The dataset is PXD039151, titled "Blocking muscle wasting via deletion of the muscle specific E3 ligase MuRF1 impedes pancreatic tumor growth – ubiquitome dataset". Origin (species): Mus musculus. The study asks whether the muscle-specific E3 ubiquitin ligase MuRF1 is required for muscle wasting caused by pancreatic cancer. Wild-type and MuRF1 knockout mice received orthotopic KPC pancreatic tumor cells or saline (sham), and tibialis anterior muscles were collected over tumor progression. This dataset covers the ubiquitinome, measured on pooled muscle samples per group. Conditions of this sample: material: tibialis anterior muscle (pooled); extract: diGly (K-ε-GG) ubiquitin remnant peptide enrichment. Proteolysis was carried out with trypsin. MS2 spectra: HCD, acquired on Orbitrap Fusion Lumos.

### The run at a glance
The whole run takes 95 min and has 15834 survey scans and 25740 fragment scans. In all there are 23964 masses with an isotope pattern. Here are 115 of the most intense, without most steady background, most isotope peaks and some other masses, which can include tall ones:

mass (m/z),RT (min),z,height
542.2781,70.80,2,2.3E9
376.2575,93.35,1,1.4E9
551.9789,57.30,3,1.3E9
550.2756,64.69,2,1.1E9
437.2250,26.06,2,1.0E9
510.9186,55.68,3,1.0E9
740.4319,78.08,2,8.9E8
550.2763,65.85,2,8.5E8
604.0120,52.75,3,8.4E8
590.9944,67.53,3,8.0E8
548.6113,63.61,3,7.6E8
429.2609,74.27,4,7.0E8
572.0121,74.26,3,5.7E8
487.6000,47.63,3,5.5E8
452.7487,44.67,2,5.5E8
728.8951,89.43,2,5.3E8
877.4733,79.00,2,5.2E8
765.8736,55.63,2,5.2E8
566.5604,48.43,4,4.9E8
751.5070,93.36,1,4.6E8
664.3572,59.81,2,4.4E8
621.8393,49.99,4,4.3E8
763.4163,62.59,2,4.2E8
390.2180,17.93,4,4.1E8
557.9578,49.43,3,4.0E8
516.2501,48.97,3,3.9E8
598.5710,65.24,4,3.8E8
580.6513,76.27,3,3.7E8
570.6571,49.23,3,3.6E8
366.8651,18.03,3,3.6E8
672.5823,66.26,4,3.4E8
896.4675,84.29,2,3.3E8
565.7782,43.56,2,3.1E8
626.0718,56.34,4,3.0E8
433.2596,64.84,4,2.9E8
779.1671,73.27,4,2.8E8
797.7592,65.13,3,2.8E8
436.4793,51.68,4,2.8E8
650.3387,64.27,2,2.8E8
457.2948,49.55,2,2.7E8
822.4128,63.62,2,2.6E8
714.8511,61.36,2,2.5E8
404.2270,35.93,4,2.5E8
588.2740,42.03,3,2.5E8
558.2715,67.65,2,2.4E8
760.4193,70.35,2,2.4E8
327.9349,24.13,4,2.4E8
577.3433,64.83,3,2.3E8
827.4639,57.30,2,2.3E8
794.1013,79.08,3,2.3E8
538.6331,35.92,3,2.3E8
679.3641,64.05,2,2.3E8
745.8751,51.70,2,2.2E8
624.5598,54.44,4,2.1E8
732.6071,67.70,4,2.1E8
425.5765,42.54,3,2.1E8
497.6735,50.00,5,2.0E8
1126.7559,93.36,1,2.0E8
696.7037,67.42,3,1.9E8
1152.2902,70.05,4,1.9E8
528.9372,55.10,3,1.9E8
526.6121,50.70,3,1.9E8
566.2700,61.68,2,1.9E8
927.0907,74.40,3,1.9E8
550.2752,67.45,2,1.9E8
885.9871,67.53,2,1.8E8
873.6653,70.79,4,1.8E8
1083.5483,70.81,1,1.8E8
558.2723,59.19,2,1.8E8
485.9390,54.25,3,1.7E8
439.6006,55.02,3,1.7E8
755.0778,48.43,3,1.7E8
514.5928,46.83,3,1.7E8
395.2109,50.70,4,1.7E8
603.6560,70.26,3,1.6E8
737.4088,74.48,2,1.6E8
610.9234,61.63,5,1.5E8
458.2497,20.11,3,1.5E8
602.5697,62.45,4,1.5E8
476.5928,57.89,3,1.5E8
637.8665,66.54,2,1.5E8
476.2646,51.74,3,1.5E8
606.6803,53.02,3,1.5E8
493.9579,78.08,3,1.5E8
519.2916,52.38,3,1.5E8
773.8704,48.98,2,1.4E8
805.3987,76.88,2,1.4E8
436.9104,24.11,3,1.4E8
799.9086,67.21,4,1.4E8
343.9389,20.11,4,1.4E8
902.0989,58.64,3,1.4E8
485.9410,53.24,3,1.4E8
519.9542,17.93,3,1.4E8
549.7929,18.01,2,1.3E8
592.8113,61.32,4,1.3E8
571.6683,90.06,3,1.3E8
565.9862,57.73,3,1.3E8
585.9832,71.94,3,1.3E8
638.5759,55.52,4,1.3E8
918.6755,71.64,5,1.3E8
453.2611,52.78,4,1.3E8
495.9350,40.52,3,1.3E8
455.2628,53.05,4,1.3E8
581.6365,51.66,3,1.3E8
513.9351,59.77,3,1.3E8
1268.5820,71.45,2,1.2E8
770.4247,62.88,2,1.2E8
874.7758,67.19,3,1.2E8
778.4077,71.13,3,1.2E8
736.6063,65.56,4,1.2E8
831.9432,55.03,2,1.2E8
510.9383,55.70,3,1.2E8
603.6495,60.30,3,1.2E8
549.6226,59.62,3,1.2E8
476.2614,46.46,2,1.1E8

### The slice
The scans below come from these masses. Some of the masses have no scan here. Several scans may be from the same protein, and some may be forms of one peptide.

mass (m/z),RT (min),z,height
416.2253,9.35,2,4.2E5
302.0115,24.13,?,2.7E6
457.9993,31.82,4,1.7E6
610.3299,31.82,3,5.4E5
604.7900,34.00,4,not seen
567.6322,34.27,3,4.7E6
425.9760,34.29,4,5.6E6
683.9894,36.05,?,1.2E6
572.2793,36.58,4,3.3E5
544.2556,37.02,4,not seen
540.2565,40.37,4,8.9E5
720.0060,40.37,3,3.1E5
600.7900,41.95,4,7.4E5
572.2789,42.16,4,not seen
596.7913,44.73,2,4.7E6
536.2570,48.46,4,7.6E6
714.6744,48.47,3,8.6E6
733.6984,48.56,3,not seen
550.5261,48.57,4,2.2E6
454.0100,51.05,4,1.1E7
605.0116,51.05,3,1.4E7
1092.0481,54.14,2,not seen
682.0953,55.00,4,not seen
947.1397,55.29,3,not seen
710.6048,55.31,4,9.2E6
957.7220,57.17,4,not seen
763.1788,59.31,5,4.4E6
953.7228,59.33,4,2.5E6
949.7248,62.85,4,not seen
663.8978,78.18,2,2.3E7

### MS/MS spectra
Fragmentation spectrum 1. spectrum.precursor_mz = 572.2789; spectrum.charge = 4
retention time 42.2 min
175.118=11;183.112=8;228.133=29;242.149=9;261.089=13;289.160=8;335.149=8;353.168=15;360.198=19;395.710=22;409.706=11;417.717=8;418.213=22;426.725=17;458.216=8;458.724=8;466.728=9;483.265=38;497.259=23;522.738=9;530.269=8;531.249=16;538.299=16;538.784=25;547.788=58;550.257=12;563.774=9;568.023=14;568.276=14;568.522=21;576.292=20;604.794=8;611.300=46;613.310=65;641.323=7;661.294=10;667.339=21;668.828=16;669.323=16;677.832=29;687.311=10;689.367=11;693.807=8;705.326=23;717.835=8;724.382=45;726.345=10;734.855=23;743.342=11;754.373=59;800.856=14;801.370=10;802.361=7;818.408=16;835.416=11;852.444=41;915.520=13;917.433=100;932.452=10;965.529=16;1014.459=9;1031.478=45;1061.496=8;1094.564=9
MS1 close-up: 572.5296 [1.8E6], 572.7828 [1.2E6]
Interpretation: KKM[+15.9949]EGDLNEMEIQLNHANR
Match probability: 99%
From: Myosin-4 (Myh4, Q5SX39) (or a close relative)
Peak labels:
ion	m/z
y10++	613.310
y9++	547.788
y5	611.300
y6	724.382
y7	852.444
y8++	483.265
y11++	677.832
int LN	228.133
y9-H2O++	538.784
y4	497.259
y12++	734.855
b6	705.326
y7-NH3++	418.213
y3	360.198
y7++	426.725
y11-NH3++	669.323
y11-H2O++	668.828
b7	818.408
b9++	531.249
y8	965.529
b6++	353.168
parent-NH3++++	568.023
parent-NH3++++ M+1	568.276
int EM	261.089
y7-NH3	835.416
y1	175.118
b7++	409.706
y12-NH3++	726.345
b7-NH3	801.370
b11++	661.294
b8	932.452
b6-H2O	687.311
int IQ	242.149
y9	1094.564
b9-NH3++	522.738
b8++	466.728
y10-NH3++	604.794
b8-NH3++	458.216
b9	1061.496
y2	289.160
b12++	717.835
b6-CH4SO	641.323

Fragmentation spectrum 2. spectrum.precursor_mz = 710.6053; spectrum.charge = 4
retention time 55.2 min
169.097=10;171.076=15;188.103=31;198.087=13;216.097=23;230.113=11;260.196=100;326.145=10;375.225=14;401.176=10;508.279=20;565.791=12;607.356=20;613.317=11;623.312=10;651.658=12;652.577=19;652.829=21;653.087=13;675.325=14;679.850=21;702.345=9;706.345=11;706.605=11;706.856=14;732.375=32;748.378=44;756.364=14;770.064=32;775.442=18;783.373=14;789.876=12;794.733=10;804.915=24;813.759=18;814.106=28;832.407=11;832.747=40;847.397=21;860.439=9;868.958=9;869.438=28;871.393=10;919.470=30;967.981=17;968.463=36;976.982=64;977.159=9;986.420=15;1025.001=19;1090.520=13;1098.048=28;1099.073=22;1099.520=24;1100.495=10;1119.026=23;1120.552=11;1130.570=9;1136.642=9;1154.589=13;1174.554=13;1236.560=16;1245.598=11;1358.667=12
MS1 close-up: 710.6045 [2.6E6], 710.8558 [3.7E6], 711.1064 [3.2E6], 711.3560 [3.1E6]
Interpretation: NTQGMLK[+114.0429]DTQLHLDDALRGQDDLK
Match probability: 99%
From: Myosin-4 (Myh4, Q5SX39)
Peak labels:
ion	m/z
y2	260.196
y17++	976.982
y13++	748.378
y21+++	832.747
y17-NH3++	968.463
y19+++	770.064
y18+++	732.375
a2	188.103
y16++	919.470
y18++	1098.048
b7-H2O	869.438
y14++	804.915
b2	216.097
y12++	679.850
y9++	508.279
y20+++	813.759
y17-H2O++	967.981
y3	375.225
y6	675.325
y19++	1154.589
b2-H2O	198.087
y17+++	651.658
y12	1358.667
y10++	565.791
y11	1245.598
y16+++	613.317
parent-NH3++++	706.345
int TQ	230.113
b3-H2O	326.145
y11++	623.312
b4	401.176
y10	1130.570
y15++	868.958
y15-NH3++	860.439

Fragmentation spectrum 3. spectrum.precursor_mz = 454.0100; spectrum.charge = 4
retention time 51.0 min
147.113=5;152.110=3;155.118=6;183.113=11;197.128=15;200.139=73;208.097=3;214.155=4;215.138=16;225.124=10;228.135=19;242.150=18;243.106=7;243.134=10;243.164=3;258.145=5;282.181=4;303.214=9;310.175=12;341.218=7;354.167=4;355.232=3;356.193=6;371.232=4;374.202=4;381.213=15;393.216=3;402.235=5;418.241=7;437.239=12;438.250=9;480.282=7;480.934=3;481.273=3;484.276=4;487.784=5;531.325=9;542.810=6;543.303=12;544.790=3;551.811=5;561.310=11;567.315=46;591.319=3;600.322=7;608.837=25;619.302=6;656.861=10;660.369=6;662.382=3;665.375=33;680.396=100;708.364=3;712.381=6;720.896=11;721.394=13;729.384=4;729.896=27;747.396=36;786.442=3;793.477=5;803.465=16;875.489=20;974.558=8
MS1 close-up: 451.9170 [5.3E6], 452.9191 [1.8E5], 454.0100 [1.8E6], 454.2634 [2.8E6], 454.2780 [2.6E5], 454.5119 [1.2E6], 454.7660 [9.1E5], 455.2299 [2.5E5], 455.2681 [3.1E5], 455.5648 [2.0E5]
Interpretation: IQLELNQVKSEIDRK
Match probability: 99%
From: Myosin-4 (Myh4, Q5SX39) (or a close relative)
Peak labels:
ion	m/z
int LN-CO	200.139
y14+++	567.315
y6	747.396
y11++	665.375
y12++	729.896
y10++	608.837
y7	875.489
int LN	228.135
b2	242.150
int LE-CO	215.138
y12-NH3++	721.394
y9-NH3++	543.303
y12-H2O++	720.896
int LE	243.134
b2-NH3	225.124
y11-NH3++	656.861
y4	531.325
y7++	438.250
y2	303.214
y8	974.558
y10-NH3++	600.322
y3	418.241
int NQ	243.106
int LNQ	356.193
y5	660.369
y9-H2O++	542.810
y8++	487.784
y9++	551.811
y1	147.113
y6++	374.202
a2	214.155
y6-H2O	729.384
b4	484.276
y2++	152.110
y13++	786.442
b3	355.232

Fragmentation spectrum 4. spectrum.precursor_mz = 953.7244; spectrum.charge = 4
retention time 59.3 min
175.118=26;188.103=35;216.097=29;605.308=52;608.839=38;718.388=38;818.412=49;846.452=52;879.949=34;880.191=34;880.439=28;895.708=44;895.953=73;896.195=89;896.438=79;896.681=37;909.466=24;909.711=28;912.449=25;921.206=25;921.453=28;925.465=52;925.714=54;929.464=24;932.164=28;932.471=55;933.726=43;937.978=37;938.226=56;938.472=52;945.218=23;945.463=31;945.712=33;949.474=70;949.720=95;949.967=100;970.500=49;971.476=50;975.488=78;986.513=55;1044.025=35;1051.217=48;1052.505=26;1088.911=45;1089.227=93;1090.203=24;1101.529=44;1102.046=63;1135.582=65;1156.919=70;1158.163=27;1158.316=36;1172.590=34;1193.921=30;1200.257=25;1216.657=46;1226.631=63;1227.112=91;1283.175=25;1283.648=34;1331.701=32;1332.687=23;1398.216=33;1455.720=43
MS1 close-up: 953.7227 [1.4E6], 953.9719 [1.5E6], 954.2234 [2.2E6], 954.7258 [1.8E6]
Interpretation: NTQGM[+15.9949]LK[+114.0429]DTQLHLDDALRGQDDLKEQLAMVER
Match probability: 99%
From: Myosin-4 (Myh4, Q5SX39)
Peak labels:
ion	m/z
parent-NH3++++ M+2	949.967
parent-NH3++++ M+1	949.720
y8	975.488
parent-NH3++++	949.474
y29+++	1156.919
y21++	1226.631
y17++	986.513
y5	605.308
y7	846.452
y25+++	970.500
y26+++	1051.217
y10	1216.657
y27+++	1088.911
y19++	1101.529
y10++	608.839
y6	718.388
a2	188.103
y18++	1044.025
y11	1331.701
b2	216.097
y1	175.118
y22++	1283.175

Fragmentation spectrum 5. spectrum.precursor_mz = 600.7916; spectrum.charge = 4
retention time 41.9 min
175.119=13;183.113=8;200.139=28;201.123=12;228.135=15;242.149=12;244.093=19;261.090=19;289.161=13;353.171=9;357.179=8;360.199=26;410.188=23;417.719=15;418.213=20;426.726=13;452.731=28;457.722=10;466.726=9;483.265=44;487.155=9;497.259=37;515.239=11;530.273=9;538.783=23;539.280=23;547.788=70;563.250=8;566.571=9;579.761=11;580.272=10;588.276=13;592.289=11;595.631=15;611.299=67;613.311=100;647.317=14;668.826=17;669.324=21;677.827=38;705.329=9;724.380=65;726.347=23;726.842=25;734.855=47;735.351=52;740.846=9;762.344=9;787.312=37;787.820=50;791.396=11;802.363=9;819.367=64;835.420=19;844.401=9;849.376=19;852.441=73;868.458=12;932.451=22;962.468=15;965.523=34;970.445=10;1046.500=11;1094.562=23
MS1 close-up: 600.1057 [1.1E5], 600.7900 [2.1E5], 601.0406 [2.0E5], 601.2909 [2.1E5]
Against scan 1, the neutral mass is about 114.05 Da heavier. Recurring here: that scan's y7++, y8, y8++, y9, y9++, y10++, y11++ and y12++. Moved by the same mass, divided by the ion's charge: that scan's b6 to 819.367, b6++ to 410.188, b7 to 932.451, b7++ to 466.726, b8 to 1046.500.
Interpretation: KK[+114.0429]M[+15.9949]EGDLNEMEIQLNHANR
Match probability: 55%
Also possible: K[+114.0429]KM[+15.9949]EGDLNEMEIQLNHANR (40%)
The doubt is over which residue is modified.
From: Myosin-4 (Myh4, Q5SX39) (or a close relative)
Peak labels, taking the likeliest candidate:
ion	m/z
y10++	613.311
y7	852.441
y9++	547.788
y5	611.299
y6	724.380
b6	819.367
y12++ M+1	735.351
y12++	734.855
y8++	483.265
y11++	677.827
y4	497.259
y8	965.523
int LN-CO	200.139
y3	360.199
y9-NH3++	539.280
y12-NH3++	726.347
y9	1094.562
y9-H2O++	538.783
b6++	410.188
b7	932.451
y11-NH3++	669.324
y7-NH3++	418.213
y7-NH3	835.420
int NE	244.093
int EM	261.090
y11-H2O++	668.826
int LN	228.135
b4	647.317
b9++	588.276
y2	289.161
y7++	426.726
y1	175.119
int IQ	242.149
y13++	791.396
b8	1046.500
b9-NH3++	579.761
b8-NH3++	515.239
b7-H2O++	457.722
b7++	466.726
int LNE	357.179

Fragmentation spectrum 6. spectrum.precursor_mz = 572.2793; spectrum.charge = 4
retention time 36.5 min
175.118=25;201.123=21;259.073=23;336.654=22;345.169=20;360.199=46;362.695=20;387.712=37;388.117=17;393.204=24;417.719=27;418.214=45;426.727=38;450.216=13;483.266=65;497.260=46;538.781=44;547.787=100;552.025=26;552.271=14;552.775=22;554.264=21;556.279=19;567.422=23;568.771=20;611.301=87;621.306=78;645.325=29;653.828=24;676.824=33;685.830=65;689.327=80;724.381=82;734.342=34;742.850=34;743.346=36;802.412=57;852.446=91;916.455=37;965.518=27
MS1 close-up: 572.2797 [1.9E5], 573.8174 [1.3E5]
The same precursor as scan 1, but 6 min earlier. A modification may sit on another residue here, which would move the fragments between the two sites. Shared peaks include that scan's y4, y5, y6, y7, y7++, y8, y8++ and y9++.
Interpretation: KKMEGDLNEM[+15.9949]EIQLNHANR
Match probability: 99%
From: Myosin-4 (Myh4, Q5SX39) (or a close relative)
Peak labels:
ion	m/z
y9++	547.787
y7	852.446
y5	611.301
y6	724.381
b6	689.327
y10++	621.306
y8++	483.266
y11++	685.830
b7	802.412
y4	497.260
y3	360.199
y7-NH3++	418.214
y9-H2O++	538.781
y7++	426.727
b8	916.455
y12++ M+1	743.346
y12++	742.850
y12-NH3++	734.342
y11-H2O++	676.824
y8	965.518
y1	175.118
y11-CH4SO++	653.828
b6-NH3++	336.654
y6++	362.695
b6++	345.169
parent-CH4SO++++	556.279
b8-NH3++	450.216

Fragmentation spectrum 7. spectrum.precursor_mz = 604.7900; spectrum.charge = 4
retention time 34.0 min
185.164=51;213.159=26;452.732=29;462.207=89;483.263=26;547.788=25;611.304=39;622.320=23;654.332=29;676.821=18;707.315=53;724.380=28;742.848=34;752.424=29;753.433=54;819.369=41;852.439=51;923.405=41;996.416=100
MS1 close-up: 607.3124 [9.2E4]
Compared with scan 6, the neutral mass is about 130.04 Da heavier. The peaks in common include scan 6's y5, y6, y7, y8++, y9++ and y12++. Moved by the same mass: that scan's b6 to 819.369.
Interpretation: KK[+114.0429]M[+15.9949]EGDLNEM[+15.9949]EIQLNHANR
Match probability: 55%
Also possible: K[+114.0429]KM[+15.9949]EGDLNEM[+15.9949]EIQLNHANR (35%)
The doubt is over which residue is modified.
From: Myosin-4 (Myh4, Q5SX39) (or a close relative)
Peak labels, taking the likeliest candidate:
ion	m/z
y7	852.439
b6	819.369
y5	611.304
y12++	742.848
y6	724.380
y8++	483.263
y9++	547.788
y11-H2O++	676.821

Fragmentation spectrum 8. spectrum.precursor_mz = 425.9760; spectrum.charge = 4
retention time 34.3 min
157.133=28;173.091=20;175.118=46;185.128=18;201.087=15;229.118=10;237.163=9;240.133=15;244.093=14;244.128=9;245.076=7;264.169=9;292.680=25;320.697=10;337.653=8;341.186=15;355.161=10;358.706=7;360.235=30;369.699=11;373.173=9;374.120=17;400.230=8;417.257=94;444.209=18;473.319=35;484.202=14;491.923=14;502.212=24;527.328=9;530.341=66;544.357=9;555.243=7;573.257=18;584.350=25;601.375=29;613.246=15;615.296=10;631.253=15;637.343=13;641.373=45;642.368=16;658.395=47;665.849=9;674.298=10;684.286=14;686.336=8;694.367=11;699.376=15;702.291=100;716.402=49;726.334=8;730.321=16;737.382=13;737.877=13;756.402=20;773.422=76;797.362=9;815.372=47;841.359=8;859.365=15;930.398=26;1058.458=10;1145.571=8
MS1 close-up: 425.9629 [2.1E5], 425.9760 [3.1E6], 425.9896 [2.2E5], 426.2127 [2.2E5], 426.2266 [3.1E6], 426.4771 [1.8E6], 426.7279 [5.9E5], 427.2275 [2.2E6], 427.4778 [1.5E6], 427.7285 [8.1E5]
Interpretation: IAEKDEEIDQLK[+114.0429]R
Match probability: 99%
From: Myosin-4 (Myh4, Q5SX39) (or a close relative)
Peak labels:
ion	m/z
y2	417.257
y5	773.422
y3	530.341
b7	815.372
y4	658.395
y1	175.118
y4-NH3	641.373
a2	157.133
int EKDE	502.212
y5-NH3	756.402
b2	185.128
int AEKD	444.209
int DEE	374.120
y10++	694.367
int EKD-H2O	355.161
int EKD	373.173
b7-H2O	797.362
y2-NH3	400.230
b6	686.336

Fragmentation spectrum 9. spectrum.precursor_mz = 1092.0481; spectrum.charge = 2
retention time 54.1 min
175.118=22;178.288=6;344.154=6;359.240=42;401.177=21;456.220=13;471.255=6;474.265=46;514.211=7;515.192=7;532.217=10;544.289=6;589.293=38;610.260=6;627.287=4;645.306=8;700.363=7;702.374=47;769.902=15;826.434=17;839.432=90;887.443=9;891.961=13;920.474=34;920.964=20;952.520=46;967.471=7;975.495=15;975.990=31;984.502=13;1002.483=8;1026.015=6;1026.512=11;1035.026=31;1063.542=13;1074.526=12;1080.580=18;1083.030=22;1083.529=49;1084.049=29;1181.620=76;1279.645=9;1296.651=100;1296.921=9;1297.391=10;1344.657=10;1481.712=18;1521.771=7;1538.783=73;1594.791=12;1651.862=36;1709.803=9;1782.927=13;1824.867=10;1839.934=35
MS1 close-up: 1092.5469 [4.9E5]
Against scan 2, the neutral mass is about 656.31 Da lighter. Shared peaks include that scan's b4. Shifted by that mass, divided by the ion's charge: scan 2's y10 to 474.265 (y4 here), y11 to 589.293 (y5 here), y18++ to 769.902 (y12++ here), y19++ to 826.434 (y13++ here).
Interpretation: NTQGMLK[+114.0429]DTQLHLDDALR
Match probability: 99%
From: Myosin-4 (Myh4, Q5SX39)
Peak labels:
ion	m/z
y11	1296.651
y7	839.432
y10	1181.620
y12	1538.783
parent-NH3++	1083.529
y6	702.374
y8	952.520
y4	474.265
y3	359.240
y5	589.293
y13	1651.862
y15	1839.934
y15++	920.474
y16-NH3++	975.990
y17++	1035.026
parent-H2O++	1083.030
y1	175.118
b4	401.177
y9	1080.580
b12	1481.712
y13++	826.434
y16-H2O++	975.495
y12++	769.902
y9-NH3	1063.542
y14	1782.927
y16++	984.502
y14++	891.961
b13	1594.791
y17-NH3++	1026.512
b5	532.217
b11	1344.657
b15	1824.867
b7	887.443
y11-NH3	1279.645
b14	1709.803
b8	1002.483
b6	645.306
y12-NH3	1521.771
b5-H2O	514.211
b5-NH3	515.192
y17-H2O++	1026.015
int GMLK[+114.0429]	544.289
b3	344.154
int LK[+114.0429]D	471.255
b6-H2O	627.287

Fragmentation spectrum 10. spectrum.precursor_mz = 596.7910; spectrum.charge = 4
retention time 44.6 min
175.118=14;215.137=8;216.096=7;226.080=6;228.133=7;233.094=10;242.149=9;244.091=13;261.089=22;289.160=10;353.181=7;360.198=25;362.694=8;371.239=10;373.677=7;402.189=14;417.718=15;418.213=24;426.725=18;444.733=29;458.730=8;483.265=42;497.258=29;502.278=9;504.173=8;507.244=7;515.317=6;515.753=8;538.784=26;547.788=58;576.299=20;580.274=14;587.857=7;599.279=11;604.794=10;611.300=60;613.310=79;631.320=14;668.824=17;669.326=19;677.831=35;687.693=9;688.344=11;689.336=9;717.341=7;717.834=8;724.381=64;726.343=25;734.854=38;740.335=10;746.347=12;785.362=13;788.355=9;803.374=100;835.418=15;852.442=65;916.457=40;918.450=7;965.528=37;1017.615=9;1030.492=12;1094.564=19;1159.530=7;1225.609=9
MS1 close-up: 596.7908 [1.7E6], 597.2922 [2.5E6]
Compared with scan 6, the neutral mass is about 98.05 Da heavier. Shared peaks include scan 6's y5, y6, y6++, y7, y7++, y8, y8++ and y9++. Shifted by that mass, divided by the ion's charge: scan 6's y11++ to 734.854 (y12++ here).
Interpretation: KK[+114.0429]MEGDLNEMEIQLNHANR
Match probability: 70%
Also possible: K[+114.0429]KMEGDLNEMEIQLNHANR (25%)
The doubt is over which residue is modified.
From: Myosin-4 (Myh4, Q5SX39) (or a close relative)
Peak labels, taking the likeliest candidate:
ion	m/z
b6	803.374
y10++	613.310
y7	852.442
y6	724.381
y5	611.300
y9++	547.788
y8++	483.265
b7	916.457
y12++	734.854
y8	965.528
y11++	677.831
y4	497.258
y9-H2O++	538.784
y12-NH3++	726.343
y3	360.198
y7-NH3++	418.213
int ME	261.089
y11-NH3++	669.326
y9	1094.564
y7++	426.725
y11-H2O++	668.824
y7-NH3	835.418
b6++	402.189
b4	631.320
b9++	580.274
y1	175.118
int NE	244.091
b6-H2O	785.362
b8	1030.492
b5	688.344
y2	289.160
int ME-CO	233.094
b2	371.239
y10-NH3++	604.794
int IQ	242.149
b3	502.278
y10	1225.609
b8++	515.753
int NEME	504.173
b7++	458.730
y6++	362.694
b8-NH3++	507.244
int NE-CO	216.096
b9	1159.530
int LN	228.133
int NE-H2O	226.080

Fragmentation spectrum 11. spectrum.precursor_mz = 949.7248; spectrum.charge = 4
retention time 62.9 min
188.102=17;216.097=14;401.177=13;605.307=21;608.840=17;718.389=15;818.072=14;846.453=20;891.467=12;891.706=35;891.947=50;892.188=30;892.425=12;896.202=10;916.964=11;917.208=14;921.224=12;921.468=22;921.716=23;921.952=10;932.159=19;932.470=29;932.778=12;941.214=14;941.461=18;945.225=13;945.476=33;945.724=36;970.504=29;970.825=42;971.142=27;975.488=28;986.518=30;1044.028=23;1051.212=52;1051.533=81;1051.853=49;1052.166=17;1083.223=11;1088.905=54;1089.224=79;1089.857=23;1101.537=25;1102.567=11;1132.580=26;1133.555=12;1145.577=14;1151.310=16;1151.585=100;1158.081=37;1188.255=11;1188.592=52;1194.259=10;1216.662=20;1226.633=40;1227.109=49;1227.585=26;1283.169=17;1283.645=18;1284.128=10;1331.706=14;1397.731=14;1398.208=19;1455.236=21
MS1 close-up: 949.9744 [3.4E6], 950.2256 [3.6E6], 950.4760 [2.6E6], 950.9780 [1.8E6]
Against scan 4, the neutral mass is about 16.00 Da lighter. The peaks in common include that scan's y17++, y18++, y19++, y21++, y22++, y25+++, y26+++ and y27+++. Moved by the same mass, divided by the ion's charge: scan 4's y29+++ to 1151.585.
Interpretation: NTQGMLK[+114.0429]DTQLHLDDALRGQDDLKEQLAMVER
Match probability: 99%
From: Myosin-4 (Myh4, Q5SX39)
Peak labels:
ion	m/z
y29+++	1151.585
y27+++	1088.905
y26+++	1051.212
y21++	1226.633
y20++	1158.081
parent-NH3++++ M+1	945.724
parent-NH3++++	945.476
y17++	986.518
y25+++	970.504
y8	975.488
y28+++	1132.580
y19++	1101.537
y18++	1044.028
y5	605.307
y25++	1455.236
y10	1216.662
y7	846.453
y24+++	932.159
y22++	1283.169
a2	188.102
y10++	608.840
y6	718.389
b2	216.097
y11	1331.706
y21+++	818.072
y24++	1397.731
b4	401.177
parent-H2O++++	945.225
b19-H2O++	1102.567
y30+++	1194.259

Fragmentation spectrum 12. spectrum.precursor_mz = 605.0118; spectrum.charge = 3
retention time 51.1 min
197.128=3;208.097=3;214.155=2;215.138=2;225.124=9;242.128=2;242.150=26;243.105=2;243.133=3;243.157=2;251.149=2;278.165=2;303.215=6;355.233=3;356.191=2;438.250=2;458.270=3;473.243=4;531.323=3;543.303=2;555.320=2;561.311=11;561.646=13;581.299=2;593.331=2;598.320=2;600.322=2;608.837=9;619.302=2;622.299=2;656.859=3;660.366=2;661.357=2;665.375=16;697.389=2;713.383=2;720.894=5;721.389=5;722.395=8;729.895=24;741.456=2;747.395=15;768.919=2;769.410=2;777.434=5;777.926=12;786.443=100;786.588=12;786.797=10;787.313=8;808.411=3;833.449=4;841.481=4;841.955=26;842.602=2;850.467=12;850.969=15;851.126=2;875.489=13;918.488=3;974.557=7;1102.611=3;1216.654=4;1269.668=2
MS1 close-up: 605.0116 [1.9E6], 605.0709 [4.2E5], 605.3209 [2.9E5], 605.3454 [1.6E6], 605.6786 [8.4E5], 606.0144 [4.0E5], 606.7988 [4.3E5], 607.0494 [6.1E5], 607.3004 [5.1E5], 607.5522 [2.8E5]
The same neutral mass as scan 3, in a different charge state and at about the same time. The peaks in common include scan 3's y6, y7, y7++, y8, y10++, y11++, y12++ and y13++.
Interpretation: IQLELNQVKSEIDRK
Match probability: 99%
From: Myosin-4 (Myh4, Q5SX39) (or a close relative)
Peak labels:
ion	m/z
y13++	786.443
b2	242.150
y14-NH3++	841.955
y12++	729.895
y11++	665.375
y6	747.395
y14++ M+1	850.969
y7	875.489
y13-NH3++	777.926
y14++	850.467
b2-NH3	225.124
y10++	608.837
y8	974.557
y2	303.215
y13-H2O++	777.434
y12-NH3++	721.389
y12-H2O++	720.894
y10	1216.654
y11-NH3++	656.859
int LE	243.133
y4	531.323
y9	1102.611
b3	355.233
a2	214.155
y10-NH3++	600.322
y5	660.366
int LE-CO	215.138
y9-NH3++	543.303
y7++	438.250
int LNQ	356.191
int NQ	243.105

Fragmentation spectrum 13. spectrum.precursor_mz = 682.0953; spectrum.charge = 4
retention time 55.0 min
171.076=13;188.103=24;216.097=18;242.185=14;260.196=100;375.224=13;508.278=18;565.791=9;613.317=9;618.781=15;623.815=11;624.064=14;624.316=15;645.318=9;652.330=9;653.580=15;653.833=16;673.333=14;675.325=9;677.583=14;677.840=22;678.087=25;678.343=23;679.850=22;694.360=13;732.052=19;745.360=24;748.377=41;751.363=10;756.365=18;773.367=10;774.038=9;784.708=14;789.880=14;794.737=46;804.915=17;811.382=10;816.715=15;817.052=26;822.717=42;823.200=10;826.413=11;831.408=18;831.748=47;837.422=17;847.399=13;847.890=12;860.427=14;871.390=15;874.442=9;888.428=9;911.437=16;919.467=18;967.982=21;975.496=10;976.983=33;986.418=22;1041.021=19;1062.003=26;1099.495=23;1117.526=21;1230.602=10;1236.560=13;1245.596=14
Relative to scan 2, this peptide measures about 114.04 Da lighter. The peaks in common include that scan's y10++, y11, y12++, y13++, y14++, y16++, y16+++ and y17++. Moved by the same mass, divided by the ion's charge: that scan's y18++ to 1041.021, y18+++ to 694.360, y19+++ to 732.052, y21+++ to 794.737.
Interpretation: NTQGMLKDTQLHLDDALRGQDDLK
Match probability: 99%
From: Myosin-4 (Myh4, Q5SX39)
Peak labels:
ion	m/z
y2	260.196
y21+++	794.737
b22+++	822.717
y13++	748.377
y17++	976.983
parent-NH3++++ M+1	678.087
a2	188.103
parent-NH3++++ M+2	678.343
y12++	679.850
parent-NH3++++	677.840
b10	1117.526
y17-H2O++	967.982
y18++	1041.021
y19+++	732.052
b7-NH3	756.365
b2	216.097
y9++	508.278
y16++	919.467
y22+++	837.422
y14++	804.915
y23++++ M+1	653.833
y23++++	653.580
b8-NH3	871.390
b23+++	860.427
b14-NH3++	789.880
y2-H2O	242.185
parent-H2O++++	677.583
y11	1245.596
y18+++	694.360
y3	375.224
b15-NH3++	847.399
b11	1230.602
y6	675.325
y16+++	613.317
y10++	565.791
b8	888.428

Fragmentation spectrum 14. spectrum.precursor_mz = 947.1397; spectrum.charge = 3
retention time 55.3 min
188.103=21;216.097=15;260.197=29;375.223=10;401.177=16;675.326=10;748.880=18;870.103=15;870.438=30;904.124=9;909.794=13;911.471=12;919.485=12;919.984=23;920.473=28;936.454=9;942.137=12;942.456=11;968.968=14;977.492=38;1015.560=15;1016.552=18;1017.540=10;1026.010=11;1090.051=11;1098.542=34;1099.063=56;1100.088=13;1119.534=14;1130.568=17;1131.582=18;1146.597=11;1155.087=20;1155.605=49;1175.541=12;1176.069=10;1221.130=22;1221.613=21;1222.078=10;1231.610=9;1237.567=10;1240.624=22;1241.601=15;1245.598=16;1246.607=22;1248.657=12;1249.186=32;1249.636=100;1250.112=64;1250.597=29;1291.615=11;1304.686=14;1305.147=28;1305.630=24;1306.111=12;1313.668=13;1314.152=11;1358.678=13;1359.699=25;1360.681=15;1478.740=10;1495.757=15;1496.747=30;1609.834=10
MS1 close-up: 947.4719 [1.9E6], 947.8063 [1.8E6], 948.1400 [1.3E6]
The same neutral mass as scan 2, in a different charge state and at about the same time. Recurring here: that scan's b4, y2, y3, y6, y10, y11, y12 and y16++.
Interpretation: NTQGMLK[+114.0429]DTQLHLDDALRGQDDLK
Match probability: 90%
From: Myosin-4 (Myh4, Q5SX39)
Peak labels:
ion	m/z
y2	260.197
y16++ M+1	919.984
y11 M+1	1246.607
a2	188.103
y10	1130.568
b4	401.177
y11	1245.598
b2	216.097
y13	1495.757
y9	1015.560
y12	1358.678
y16++	919.485
y3	375.223
y13-NH3	1478.740
y6	675.326

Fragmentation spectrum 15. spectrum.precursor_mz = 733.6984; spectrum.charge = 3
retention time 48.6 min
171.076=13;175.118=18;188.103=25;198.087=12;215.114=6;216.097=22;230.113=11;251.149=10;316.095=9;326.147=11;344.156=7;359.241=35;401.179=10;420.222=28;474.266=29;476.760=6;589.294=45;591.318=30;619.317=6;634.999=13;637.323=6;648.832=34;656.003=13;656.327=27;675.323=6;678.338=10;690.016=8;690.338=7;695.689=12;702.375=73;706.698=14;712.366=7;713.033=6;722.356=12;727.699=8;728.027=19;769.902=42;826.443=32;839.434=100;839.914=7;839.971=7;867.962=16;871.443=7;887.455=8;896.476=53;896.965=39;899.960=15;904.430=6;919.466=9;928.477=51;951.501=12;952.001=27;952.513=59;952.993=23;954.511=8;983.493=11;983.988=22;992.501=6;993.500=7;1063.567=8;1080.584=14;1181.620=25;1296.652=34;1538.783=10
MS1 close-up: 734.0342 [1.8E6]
Against scan 9, the neutral mass is about 15.99 Da heavier. Recurring here: scan 9's y7, y8, y9, y10, y11, y12, y12++ and y13++. Moved by the same mass, divided by the ion's charge: that scan's y14++ to 899.960, y15++ to 928.477, y16++ to 992.501.
Interpretation: NTQGM[+15.9949]LK[+114.0429]DTQLHLDDALR
Match probability: 99%
From: Myosin-4 (Myh4, Q5SX39)
Peak labels:
ion	m/z
y7	839.434
y6	702.375
y8	952.513
y15-CH4SO++	896.476
y15++	928.477
y5	589.294
y12++	769.902
y3	359.241
y11++	648.832
y11	1296.652
y13++	826.443
y10++	591.318
y4	474.266
y7++	420.222
a2	188.103
y10	1181.620
b2	216.097
y16-NH3++	983.988
parent-NH3+++	728.027
y1	175.118
y14-CH4SO++	867.962
y14++	899.960
y9	1080.584
b2-H2O	198.087
y16-H2O++	983.493
b3-H2O	326.147
int TQ	230.113
y12	1538.783
b4	401.179
int LH	251.149
y15-H2O++	919.466
y9-NH3	1063.567
parent-H2O+++	727.699
b3	344.156
parent-CH4SO+++	712.366
y8++	476.760
y15+++	619.317
y16++	992.501

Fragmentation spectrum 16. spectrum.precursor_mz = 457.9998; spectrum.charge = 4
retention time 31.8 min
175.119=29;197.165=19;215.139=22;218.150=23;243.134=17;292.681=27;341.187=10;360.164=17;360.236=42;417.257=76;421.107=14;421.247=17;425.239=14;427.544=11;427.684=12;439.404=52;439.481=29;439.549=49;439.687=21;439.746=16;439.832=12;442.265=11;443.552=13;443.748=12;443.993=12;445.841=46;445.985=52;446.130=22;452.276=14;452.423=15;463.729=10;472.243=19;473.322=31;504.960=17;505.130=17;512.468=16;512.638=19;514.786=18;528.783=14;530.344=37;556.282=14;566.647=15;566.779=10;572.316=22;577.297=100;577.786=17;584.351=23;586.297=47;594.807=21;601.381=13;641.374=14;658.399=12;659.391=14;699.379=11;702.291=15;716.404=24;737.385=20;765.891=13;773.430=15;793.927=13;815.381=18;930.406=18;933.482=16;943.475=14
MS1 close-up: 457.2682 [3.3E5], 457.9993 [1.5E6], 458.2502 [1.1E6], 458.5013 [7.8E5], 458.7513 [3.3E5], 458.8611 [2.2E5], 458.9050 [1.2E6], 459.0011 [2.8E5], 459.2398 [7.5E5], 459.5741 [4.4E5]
Relative to scan 8, the neutral mass is about 128.10 Da heavier. Recurring here: scan 8's y1, y2, y3, y4 and y5. Moved by the same mass: that scan's b7 to 943.475 (b8 here).
Interpretation: KIAEKDEEIDQLK[+114.0429]R
Match probability: 99%
From: Myosin-4 (Myh4, Q5SX39) (or a close relative)
Peak labels:
ion	m/z
b10-H2O++	577.297
y2	417.257
b10++	586.297
y3	530.344
y1	175.119
b8++	472.243
b10-NH3++	577.786
y5	773.430
y4-NH3	641.374
b4-NH3	425.239
b9++	528.783
b8	943.475
y4	658.399
b4	442.265
b8-NH3++	463.729

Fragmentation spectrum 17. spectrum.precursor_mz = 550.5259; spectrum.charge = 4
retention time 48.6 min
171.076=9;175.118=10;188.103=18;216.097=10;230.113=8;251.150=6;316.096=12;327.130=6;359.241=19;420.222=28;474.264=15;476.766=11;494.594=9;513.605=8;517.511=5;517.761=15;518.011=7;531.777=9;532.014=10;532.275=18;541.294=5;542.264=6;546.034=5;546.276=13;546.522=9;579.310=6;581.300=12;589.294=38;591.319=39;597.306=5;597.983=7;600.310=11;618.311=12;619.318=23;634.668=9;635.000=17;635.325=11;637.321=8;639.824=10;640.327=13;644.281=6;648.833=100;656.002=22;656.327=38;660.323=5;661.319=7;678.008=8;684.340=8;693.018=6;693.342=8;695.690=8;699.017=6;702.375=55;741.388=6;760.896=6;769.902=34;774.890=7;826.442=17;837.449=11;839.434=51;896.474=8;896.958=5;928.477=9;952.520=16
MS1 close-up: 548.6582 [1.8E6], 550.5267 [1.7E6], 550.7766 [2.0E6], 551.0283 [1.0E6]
Same neutral mass as scan 15, at another charge and at about the same time. The peaks in common include that scan's y8, y8++, y10++, y11++, y12++, y13++, y15++ and y15+++.
Interpretation: NTQGM[+15.9949]LK[+114.0429]DTQLHLDDALR
Match probability: 99%
From: Myosin-4 (Myh4, Q5SX39)
Peak labels:
ion	m/z
y11++	648.833
y6	702.375
y7	839.434
y10++	591.319
y5	589.294
y12++	769.902
y7++	420.222
y15+++	619.318
y3	359.241
a2	188.103
y9-NH3++	532.275
y13++	826.442
y8	952.520
y4	474.264
parent-NH3++++	546.276
y11-NH3++	640.327
y8++	476.766
y14+++	600.310
b2	216.097
y1	175.118
y11-H2O++	639.824
y15++	928.477
parent-NH3++++ M+1	546.522
int TQ	230.113
y15-CH4SO++	896.474
y17+++	695.690
y12+++	513.605
int LH	251.150
y12-H2O++	760.896
b6-NH3	644.281
b3-NH3	327.130
parent-H2O++++	546.034

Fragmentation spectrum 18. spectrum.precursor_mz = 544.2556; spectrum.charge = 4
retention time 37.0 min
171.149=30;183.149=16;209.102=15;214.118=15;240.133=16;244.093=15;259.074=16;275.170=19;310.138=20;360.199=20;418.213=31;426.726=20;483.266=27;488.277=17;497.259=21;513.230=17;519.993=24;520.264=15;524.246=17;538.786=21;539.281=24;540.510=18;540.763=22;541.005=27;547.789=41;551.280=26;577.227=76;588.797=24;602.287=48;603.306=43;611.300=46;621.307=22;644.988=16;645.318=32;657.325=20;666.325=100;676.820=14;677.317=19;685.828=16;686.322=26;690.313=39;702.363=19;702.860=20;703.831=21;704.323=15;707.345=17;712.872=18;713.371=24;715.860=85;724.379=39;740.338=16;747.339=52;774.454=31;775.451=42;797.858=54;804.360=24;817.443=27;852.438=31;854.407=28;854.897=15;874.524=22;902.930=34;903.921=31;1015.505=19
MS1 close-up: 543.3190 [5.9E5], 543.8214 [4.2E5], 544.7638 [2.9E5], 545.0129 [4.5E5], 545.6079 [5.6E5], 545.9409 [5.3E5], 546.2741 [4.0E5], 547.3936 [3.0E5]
Relative to scan 1, the neutral mass is about 112.09 Da lighter. Shared peaks include that scan's y3, y4, y5, y6, y7, y7++, y8++ and y9++.
Interpretation: KM[+15.9949]EGDLNEM[+15.9949]EIQLNHANR
Match probability: 99%
From: Myosin-4 (Myh4, Q5SX39) (or a close relative)
Peak labels:
ion	m/z
b5	577.227
y5	611.300
y9++	547.789
y6	724.379
b6	690.313
y7-NH3++	418.213
y7	852.438
y8++	483.266
y9-NH3++	539.281
b7	804.360
y10++	621.307
y4	497.259
y9-H2O++	538.786
y7++	426.726
y3	360.199
y11-NH3++	677.317
b5-CH4SO	513.230
y11++	685.828
y11-H2O++	676.820

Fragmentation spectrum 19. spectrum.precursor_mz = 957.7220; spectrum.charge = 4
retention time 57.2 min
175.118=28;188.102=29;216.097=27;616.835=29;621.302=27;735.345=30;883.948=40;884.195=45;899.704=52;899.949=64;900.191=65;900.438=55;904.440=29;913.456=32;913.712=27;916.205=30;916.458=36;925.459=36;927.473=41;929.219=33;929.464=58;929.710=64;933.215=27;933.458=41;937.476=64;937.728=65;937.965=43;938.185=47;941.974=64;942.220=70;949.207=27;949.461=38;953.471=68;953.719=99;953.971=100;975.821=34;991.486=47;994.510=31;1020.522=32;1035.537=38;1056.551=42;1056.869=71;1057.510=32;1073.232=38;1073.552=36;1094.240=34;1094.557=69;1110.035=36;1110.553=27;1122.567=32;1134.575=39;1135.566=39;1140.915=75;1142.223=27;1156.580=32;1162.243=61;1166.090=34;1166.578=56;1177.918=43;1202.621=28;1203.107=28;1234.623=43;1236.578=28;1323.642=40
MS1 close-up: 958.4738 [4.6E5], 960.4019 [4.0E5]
Compared with scan 4, the neutral mass is about 15.99 Da heavier. Shared peaks include that scan's b2 and y1. Shifted by that mass, divided by the ion's charge: that scan's y5 to 621.302, y8 to 991.486, y10++ to 616.835, y17++ to 994.510, y21++ to 1234.623.
Interpretation: NTQGM[+15.9949]LK[+114.0429]DTQLHLDDALRGQDDLKEQLAM[+15.9949]VER
Match probability: 90%
From: Myosin-4 (Myh4, Q5SX39)
Peak labels:
ion	m/z
parent-NH3++++ M+2	953.971
parent-NH3++++ M+1	953.719
parent-NH3++++	953.471
y24+++	937.476
y29+++	1162.243
y8	991.486
y21++	1234.623
y27+++	1094.240
y25+++	975.821
y20++	1166.090
y17++	994.510
y10++	616.835
a2	188.102
y21-CH4SO++	1202.621
y1	175.118
y5	621.302
b2	216.097
b19-H2O++	1110.553

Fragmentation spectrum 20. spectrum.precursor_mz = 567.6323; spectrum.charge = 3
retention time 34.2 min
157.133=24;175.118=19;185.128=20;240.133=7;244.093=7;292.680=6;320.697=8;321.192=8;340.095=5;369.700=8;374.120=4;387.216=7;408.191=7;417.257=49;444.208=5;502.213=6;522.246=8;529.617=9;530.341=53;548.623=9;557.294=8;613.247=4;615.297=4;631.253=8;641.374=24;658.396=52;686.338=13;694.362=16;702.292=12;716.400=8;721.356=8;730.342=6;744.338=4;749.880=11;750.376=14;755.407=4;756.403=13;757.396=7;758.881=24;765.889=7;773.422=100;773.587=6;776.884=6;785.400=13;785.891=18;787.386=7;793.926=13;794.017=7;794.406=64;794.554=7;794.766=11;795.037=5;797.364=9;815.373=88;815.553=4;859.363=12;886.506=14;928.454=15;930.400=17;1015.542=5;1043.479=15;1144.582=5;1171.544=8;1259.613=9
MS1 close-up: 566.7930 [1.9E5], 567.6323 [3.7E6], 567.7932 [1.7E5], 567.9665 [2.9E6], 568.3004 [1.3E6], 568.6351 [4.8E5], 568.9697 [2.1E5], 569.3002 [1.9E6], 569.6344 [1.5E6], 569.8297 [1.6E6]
Same neutral mass as scan 8, at another charge and at about the same time. Recurring here: that scan's b6, b7, y1, y2, y3, y4, y5 and y10++.
Interpretation: IAEKDEEIDQLK[+114.0429]R
Match probability: 99%
From: Myosin-4 (Myh4, Q5SX39) (or a close relative)
Peak labels:
ion	m/z
y5	773.422
b7	815.373
y12++	794.406
y3	530.341
y4	658.396
y2	417.257
y4-NH3	641.374
a2	157.133
y11++	758.881
b2	185.128
y1	175.118
y12-NH3++	785.891
y10++	694.362
b8	928.454
b9	1043.479
y6	886.506
y11-NH3++	750.376
y5-NH3	756.403
b6	686.338
y12-H2O++	785.400
y11-H2O++	749.880
b7-H2O	797.364
y9	1259.613
b10	1171.544
b9++	522.246
b5	557.294
y4-NH3++	321.192
b7++	408.191
int DQ	244.093
y5++	387.216
a7	787.386
int EKDE	502.213
y7	1015.542
y8	1144.582
int AEKD	444.208
int DEE	374.120
y5-H2O	755.407

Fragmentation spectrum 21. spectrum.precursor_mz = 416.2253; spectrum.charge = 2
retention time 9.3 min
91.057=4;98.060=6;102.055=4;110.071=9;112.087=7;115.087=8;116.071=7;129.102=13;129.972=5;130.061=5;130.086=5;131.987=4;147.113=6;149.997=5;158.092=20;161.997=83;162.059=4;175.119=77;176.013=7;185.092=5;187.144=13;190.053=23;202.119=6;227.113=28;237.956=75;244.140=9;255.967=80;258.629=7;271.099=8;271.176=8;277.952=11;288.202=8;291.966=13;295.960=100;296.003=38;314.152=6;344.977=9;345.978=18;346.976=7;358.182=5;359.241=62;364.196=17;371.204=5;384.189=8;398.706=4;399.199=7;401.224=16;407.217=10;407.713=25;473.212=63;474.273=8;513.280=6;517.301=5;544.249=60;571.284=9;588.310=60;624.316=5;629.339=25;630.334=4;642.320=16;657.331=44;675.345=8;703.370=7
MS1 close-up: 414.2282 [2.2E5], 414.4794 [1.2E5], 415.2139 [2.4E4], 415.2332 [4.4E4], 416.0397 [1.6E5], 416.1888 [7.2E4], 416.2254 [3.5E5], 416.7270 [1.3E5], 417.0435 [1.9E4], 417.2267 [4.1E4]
Interpretation: SRNDAIR
Match probability: 50%
Also possible: SRNDALR (50%)
Leucine and isoleucine cannot be told apart here.
From: Myosin-4 (Myh4, Q5SX39) (or a close relative)
Peak labels, taking the likeliest candidate:
ion	m/z
y1	175.119
b4	473.212
y3	359.241
b5	544.249
y5	588.310
b6	657.331
b2-NH3	227.113
parent-NH3++	407.713
a6	629.339
y1-NH3	158.092
y6-NH3++	364.196
parent-H2O++	407.217
y5-NH3	571.284
b2	244.140
y4	474.273
y2	288.202
y2-NH3	271.176
imm R-NH3	112.087
b3	358.182

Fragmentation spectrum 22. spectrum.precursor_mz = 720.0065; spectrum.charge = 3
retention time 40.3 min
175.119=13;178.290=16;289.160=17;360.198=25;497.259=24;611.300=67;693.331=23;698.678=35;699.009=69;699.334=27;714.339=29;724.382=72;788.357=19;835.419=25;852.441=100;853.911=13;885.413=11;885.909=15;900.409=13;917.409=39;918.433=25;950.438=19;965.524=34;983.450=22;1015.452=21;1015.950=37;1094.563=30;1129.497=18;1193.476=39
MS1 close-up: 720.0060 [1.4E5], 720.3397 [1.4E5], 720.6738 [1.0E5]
Relative to scan 18, this peptide measures about 16.00 Da lighter. Recurring here: scan 18's y3, y4, y5, y6 and y7. Moved by the same mass: scan 18's b7 to 788.357.
Interpretation: KMEGDLNEM[+15.9949]EIQLNHANR
Match probability: 98%
From: Myosin-4 (Myh4, Q5SX39) (or a close relative)
Peak labels:
ion	m/z
y7	852.441
y6	724.382
y5	611.300
b8	917.409
b10	1193.476
y17++ M+1	1015.950
y8	965.524
y9	1094.563
y3	360.198
y7-NH3	835.419
y4	497.259
b17-H2O++	983.450
y17++	1015.452
b7	788.357
y2	289.160
y15++ M+1	885.909
y1	175.119
y15++	885.413

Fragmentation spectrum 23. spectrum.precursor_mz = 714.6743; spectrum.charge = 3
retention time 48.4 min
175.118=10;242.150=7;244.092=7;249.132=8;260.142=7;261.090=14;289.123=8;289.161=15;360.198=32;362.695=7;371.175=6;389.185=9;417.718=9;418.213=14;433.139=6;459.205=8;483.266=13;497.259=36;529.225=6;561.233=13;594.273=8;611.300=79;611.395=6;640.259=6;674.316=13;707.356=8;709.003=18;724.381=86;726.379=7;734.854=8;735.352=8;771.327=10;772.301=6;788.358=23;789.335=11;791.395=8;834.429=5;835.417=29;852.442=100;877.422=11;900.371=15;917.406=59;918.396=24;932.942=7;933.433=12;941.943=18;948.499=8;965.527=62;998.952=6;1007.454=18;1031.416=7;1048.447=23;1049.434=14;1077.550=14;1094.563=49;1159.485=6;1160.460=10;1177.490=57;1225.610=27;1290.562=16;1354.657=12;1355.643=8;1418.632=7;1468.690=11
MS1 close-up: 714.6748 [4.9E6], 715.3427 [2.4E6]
Compared with scan 22, this peptide measures about 16.00 Da lighter. Recurring here: that scan's y2, y3, y4, y5, y6, y7, y8 and y9. Moved by the same mass, divided by the ion's charge: scan 22's b10 to 1177.490, y15++ to 877.422, y17++ to 1007.454.
Interpretation: KMEGDLNEMEIQLNHANR
Match probability: 99%
From: Myosin-4 (Myh4, Q5SX39) (or a close relative)
Peak labels:
ion	m/z
y7	852.442
y6	724.381
y5	611.300
y8	965.527
b8	917.406
b10	1177.490
y9	1094.563
y4	497.259
y3	360.198
y7-NH3	835.417
y10	1225.610
b9	1048.447
b7	788.358
y16++	941.943
parent-NH3+++	709.003
y17++	1007.454
b11	1290.562
b8-NH3	900.371
y2	289.161
y7-NH3++	418.213
y9-NH3	1077.550
int ME	261.090
b5	561.233
b6	674.316
y8++	483.266
y11	1354.657
y16-NH3++	933.433
y12	1468.690
y15++	877.422
b7-NH3	771.327
y1	175.118
b10-NH3	1160.460
b3	389.185
y13++	791.395
y8-NH3	948.499
b8++	459.205
y5-NH3	594.273
y6-NH3	707.356
y4++	249.132
y12++ M+1	735.352
y12++	734.854
b9-NH3	1031.416
b2	260.142
int IQ	242.150
y16-H2O++	932.942
b12	1418.632
y6++	362.695
int NE	244.092
y17-NH3++	998.952
int MEGD	433.139
b10-H2O	1159.485
b3-H2O	371.175

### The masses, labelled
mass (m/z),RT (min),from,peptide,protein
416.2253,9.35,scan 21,SRNDAIR (I or L uncertain),Myh4 (or a close relative)
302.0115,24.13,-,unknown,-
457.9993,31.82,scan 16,KIAEKDEEIDQLK[+114.0429]R,Myh4 (or a close relative)
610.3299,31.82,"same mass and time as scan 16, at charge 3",KIAEKDEEIDQLK[+114.0429]R,Myh4 (or a close relative)
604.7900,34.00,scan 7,KK[+114.0429]M[+15.9949]EGDLNEM[+15.9949]EIQLNHANR (site uncertain),Myh4 (or a close relative)
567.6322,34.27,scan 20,IAEKDEEIDQLK[+114.0429]R,Myh4 (or a close relative)
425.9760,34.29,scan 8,IAEKDEEIDQLK[+114.0429]R,Myh4 (or a close relative)
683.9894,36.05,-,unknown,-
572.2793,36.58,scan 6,KKMEGDLNEM[+15.9949]EIQLNHANR,Myh4 (or a close relative)
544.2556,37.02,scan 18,KM[+15.9949]EGDLNEM[+15.9949]EIQLNHANR,Myh4 (or a close relative)
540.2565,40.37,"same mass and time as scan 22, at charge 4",KMEGDLNEM[+15.9949]EIQLNHANR,Myh4 (or a close relative)
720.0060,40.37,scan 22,KMEGDLNEM[+15.9949]EIQLNHANR,Myh4 (or a close relative)
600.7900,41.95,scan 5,KK[+114.0429]M[+15.9949]EGDLNEMEIQLNHANR (site uncertain),Myh4 (or a close relative)
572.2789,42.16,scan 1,KKM[+15.9949]EGDLNEMEIQLNHANR,Myh4 (or a close relative)
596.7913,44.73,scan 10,KK[+114.0429]MEGDLNEMEIQLNHANR (site uncertain),Myh4 (or a close relative)
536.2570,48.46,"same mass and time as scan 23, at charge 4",KMEGDLNEMEIQLNHANR,Myh4 (or a close relative)
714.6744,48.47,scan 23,KMEGDLNEMEIQLNHANR,Myh4 (or a close relative)
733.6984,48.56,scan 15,NTQGM[+15.9949]LK[+114.0429]DTQLHLDDALR,Myh4
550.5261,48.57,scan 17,NTQGM[+15.9949]LK[+114.0429]DTQLHLDDALR,Myh4
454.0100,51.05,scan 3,IQLELNQVKSEIDRK,Myh4 (or a close relative)
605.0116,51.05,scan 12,IQLELNQVKSEIDRK,Myh4 (or a close relative)
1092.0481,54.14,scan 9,NTQGMLK[+114.0429]DTQLHLDDALR,Myh4
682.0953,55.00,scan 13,NTQGMLKDTQLHLDDALRGQDDLK,Myh4
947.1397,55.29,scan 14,NTQGMLK[+114.0429]DTQLHLDDALRGQDDLK,Myh4
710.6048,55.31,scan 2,NTQGMLK[+114.0429]DTQLHLDDALRGQDDLK,Myh4
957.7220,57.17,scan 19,NTQGM[+15.9949]LK[+114.0429]DTQLHLDDALRGQDDLKEQLAM[+15.9949]VER,Myh4
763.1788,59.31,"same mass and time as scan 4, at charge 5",NTQGM[+15.9949]LK[+114.0429]DTQLHLDDALRGQDDLKEQLAMVER,Myh4
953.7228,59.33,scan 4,NTQGM[+15.9949]LK[+114.0429]DTQLHLDDALRGQDDLKEQLAMVER,Myh4
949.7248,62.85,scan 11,NTQGMLK[+114.0429]DTQLHLDDALRGQDDLKEQLAMVER,Myh4
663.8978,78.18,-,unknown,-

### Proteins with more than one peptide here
- Scans 1, 2, 3, 4, 5, 6, 7, 8, 9, 10, 11, 12, 13, 14, 15, 16, 17, 18, 19, 20, 21, 22 and 23: 9 peptides of Myosin-4 (Myh4, Q5SX39). These scans cover residues 1565-1592, 1611-1617, 1620-1638 and 1649-1680 of its 1939 residues. 6 of the peptides could also come from a close relative.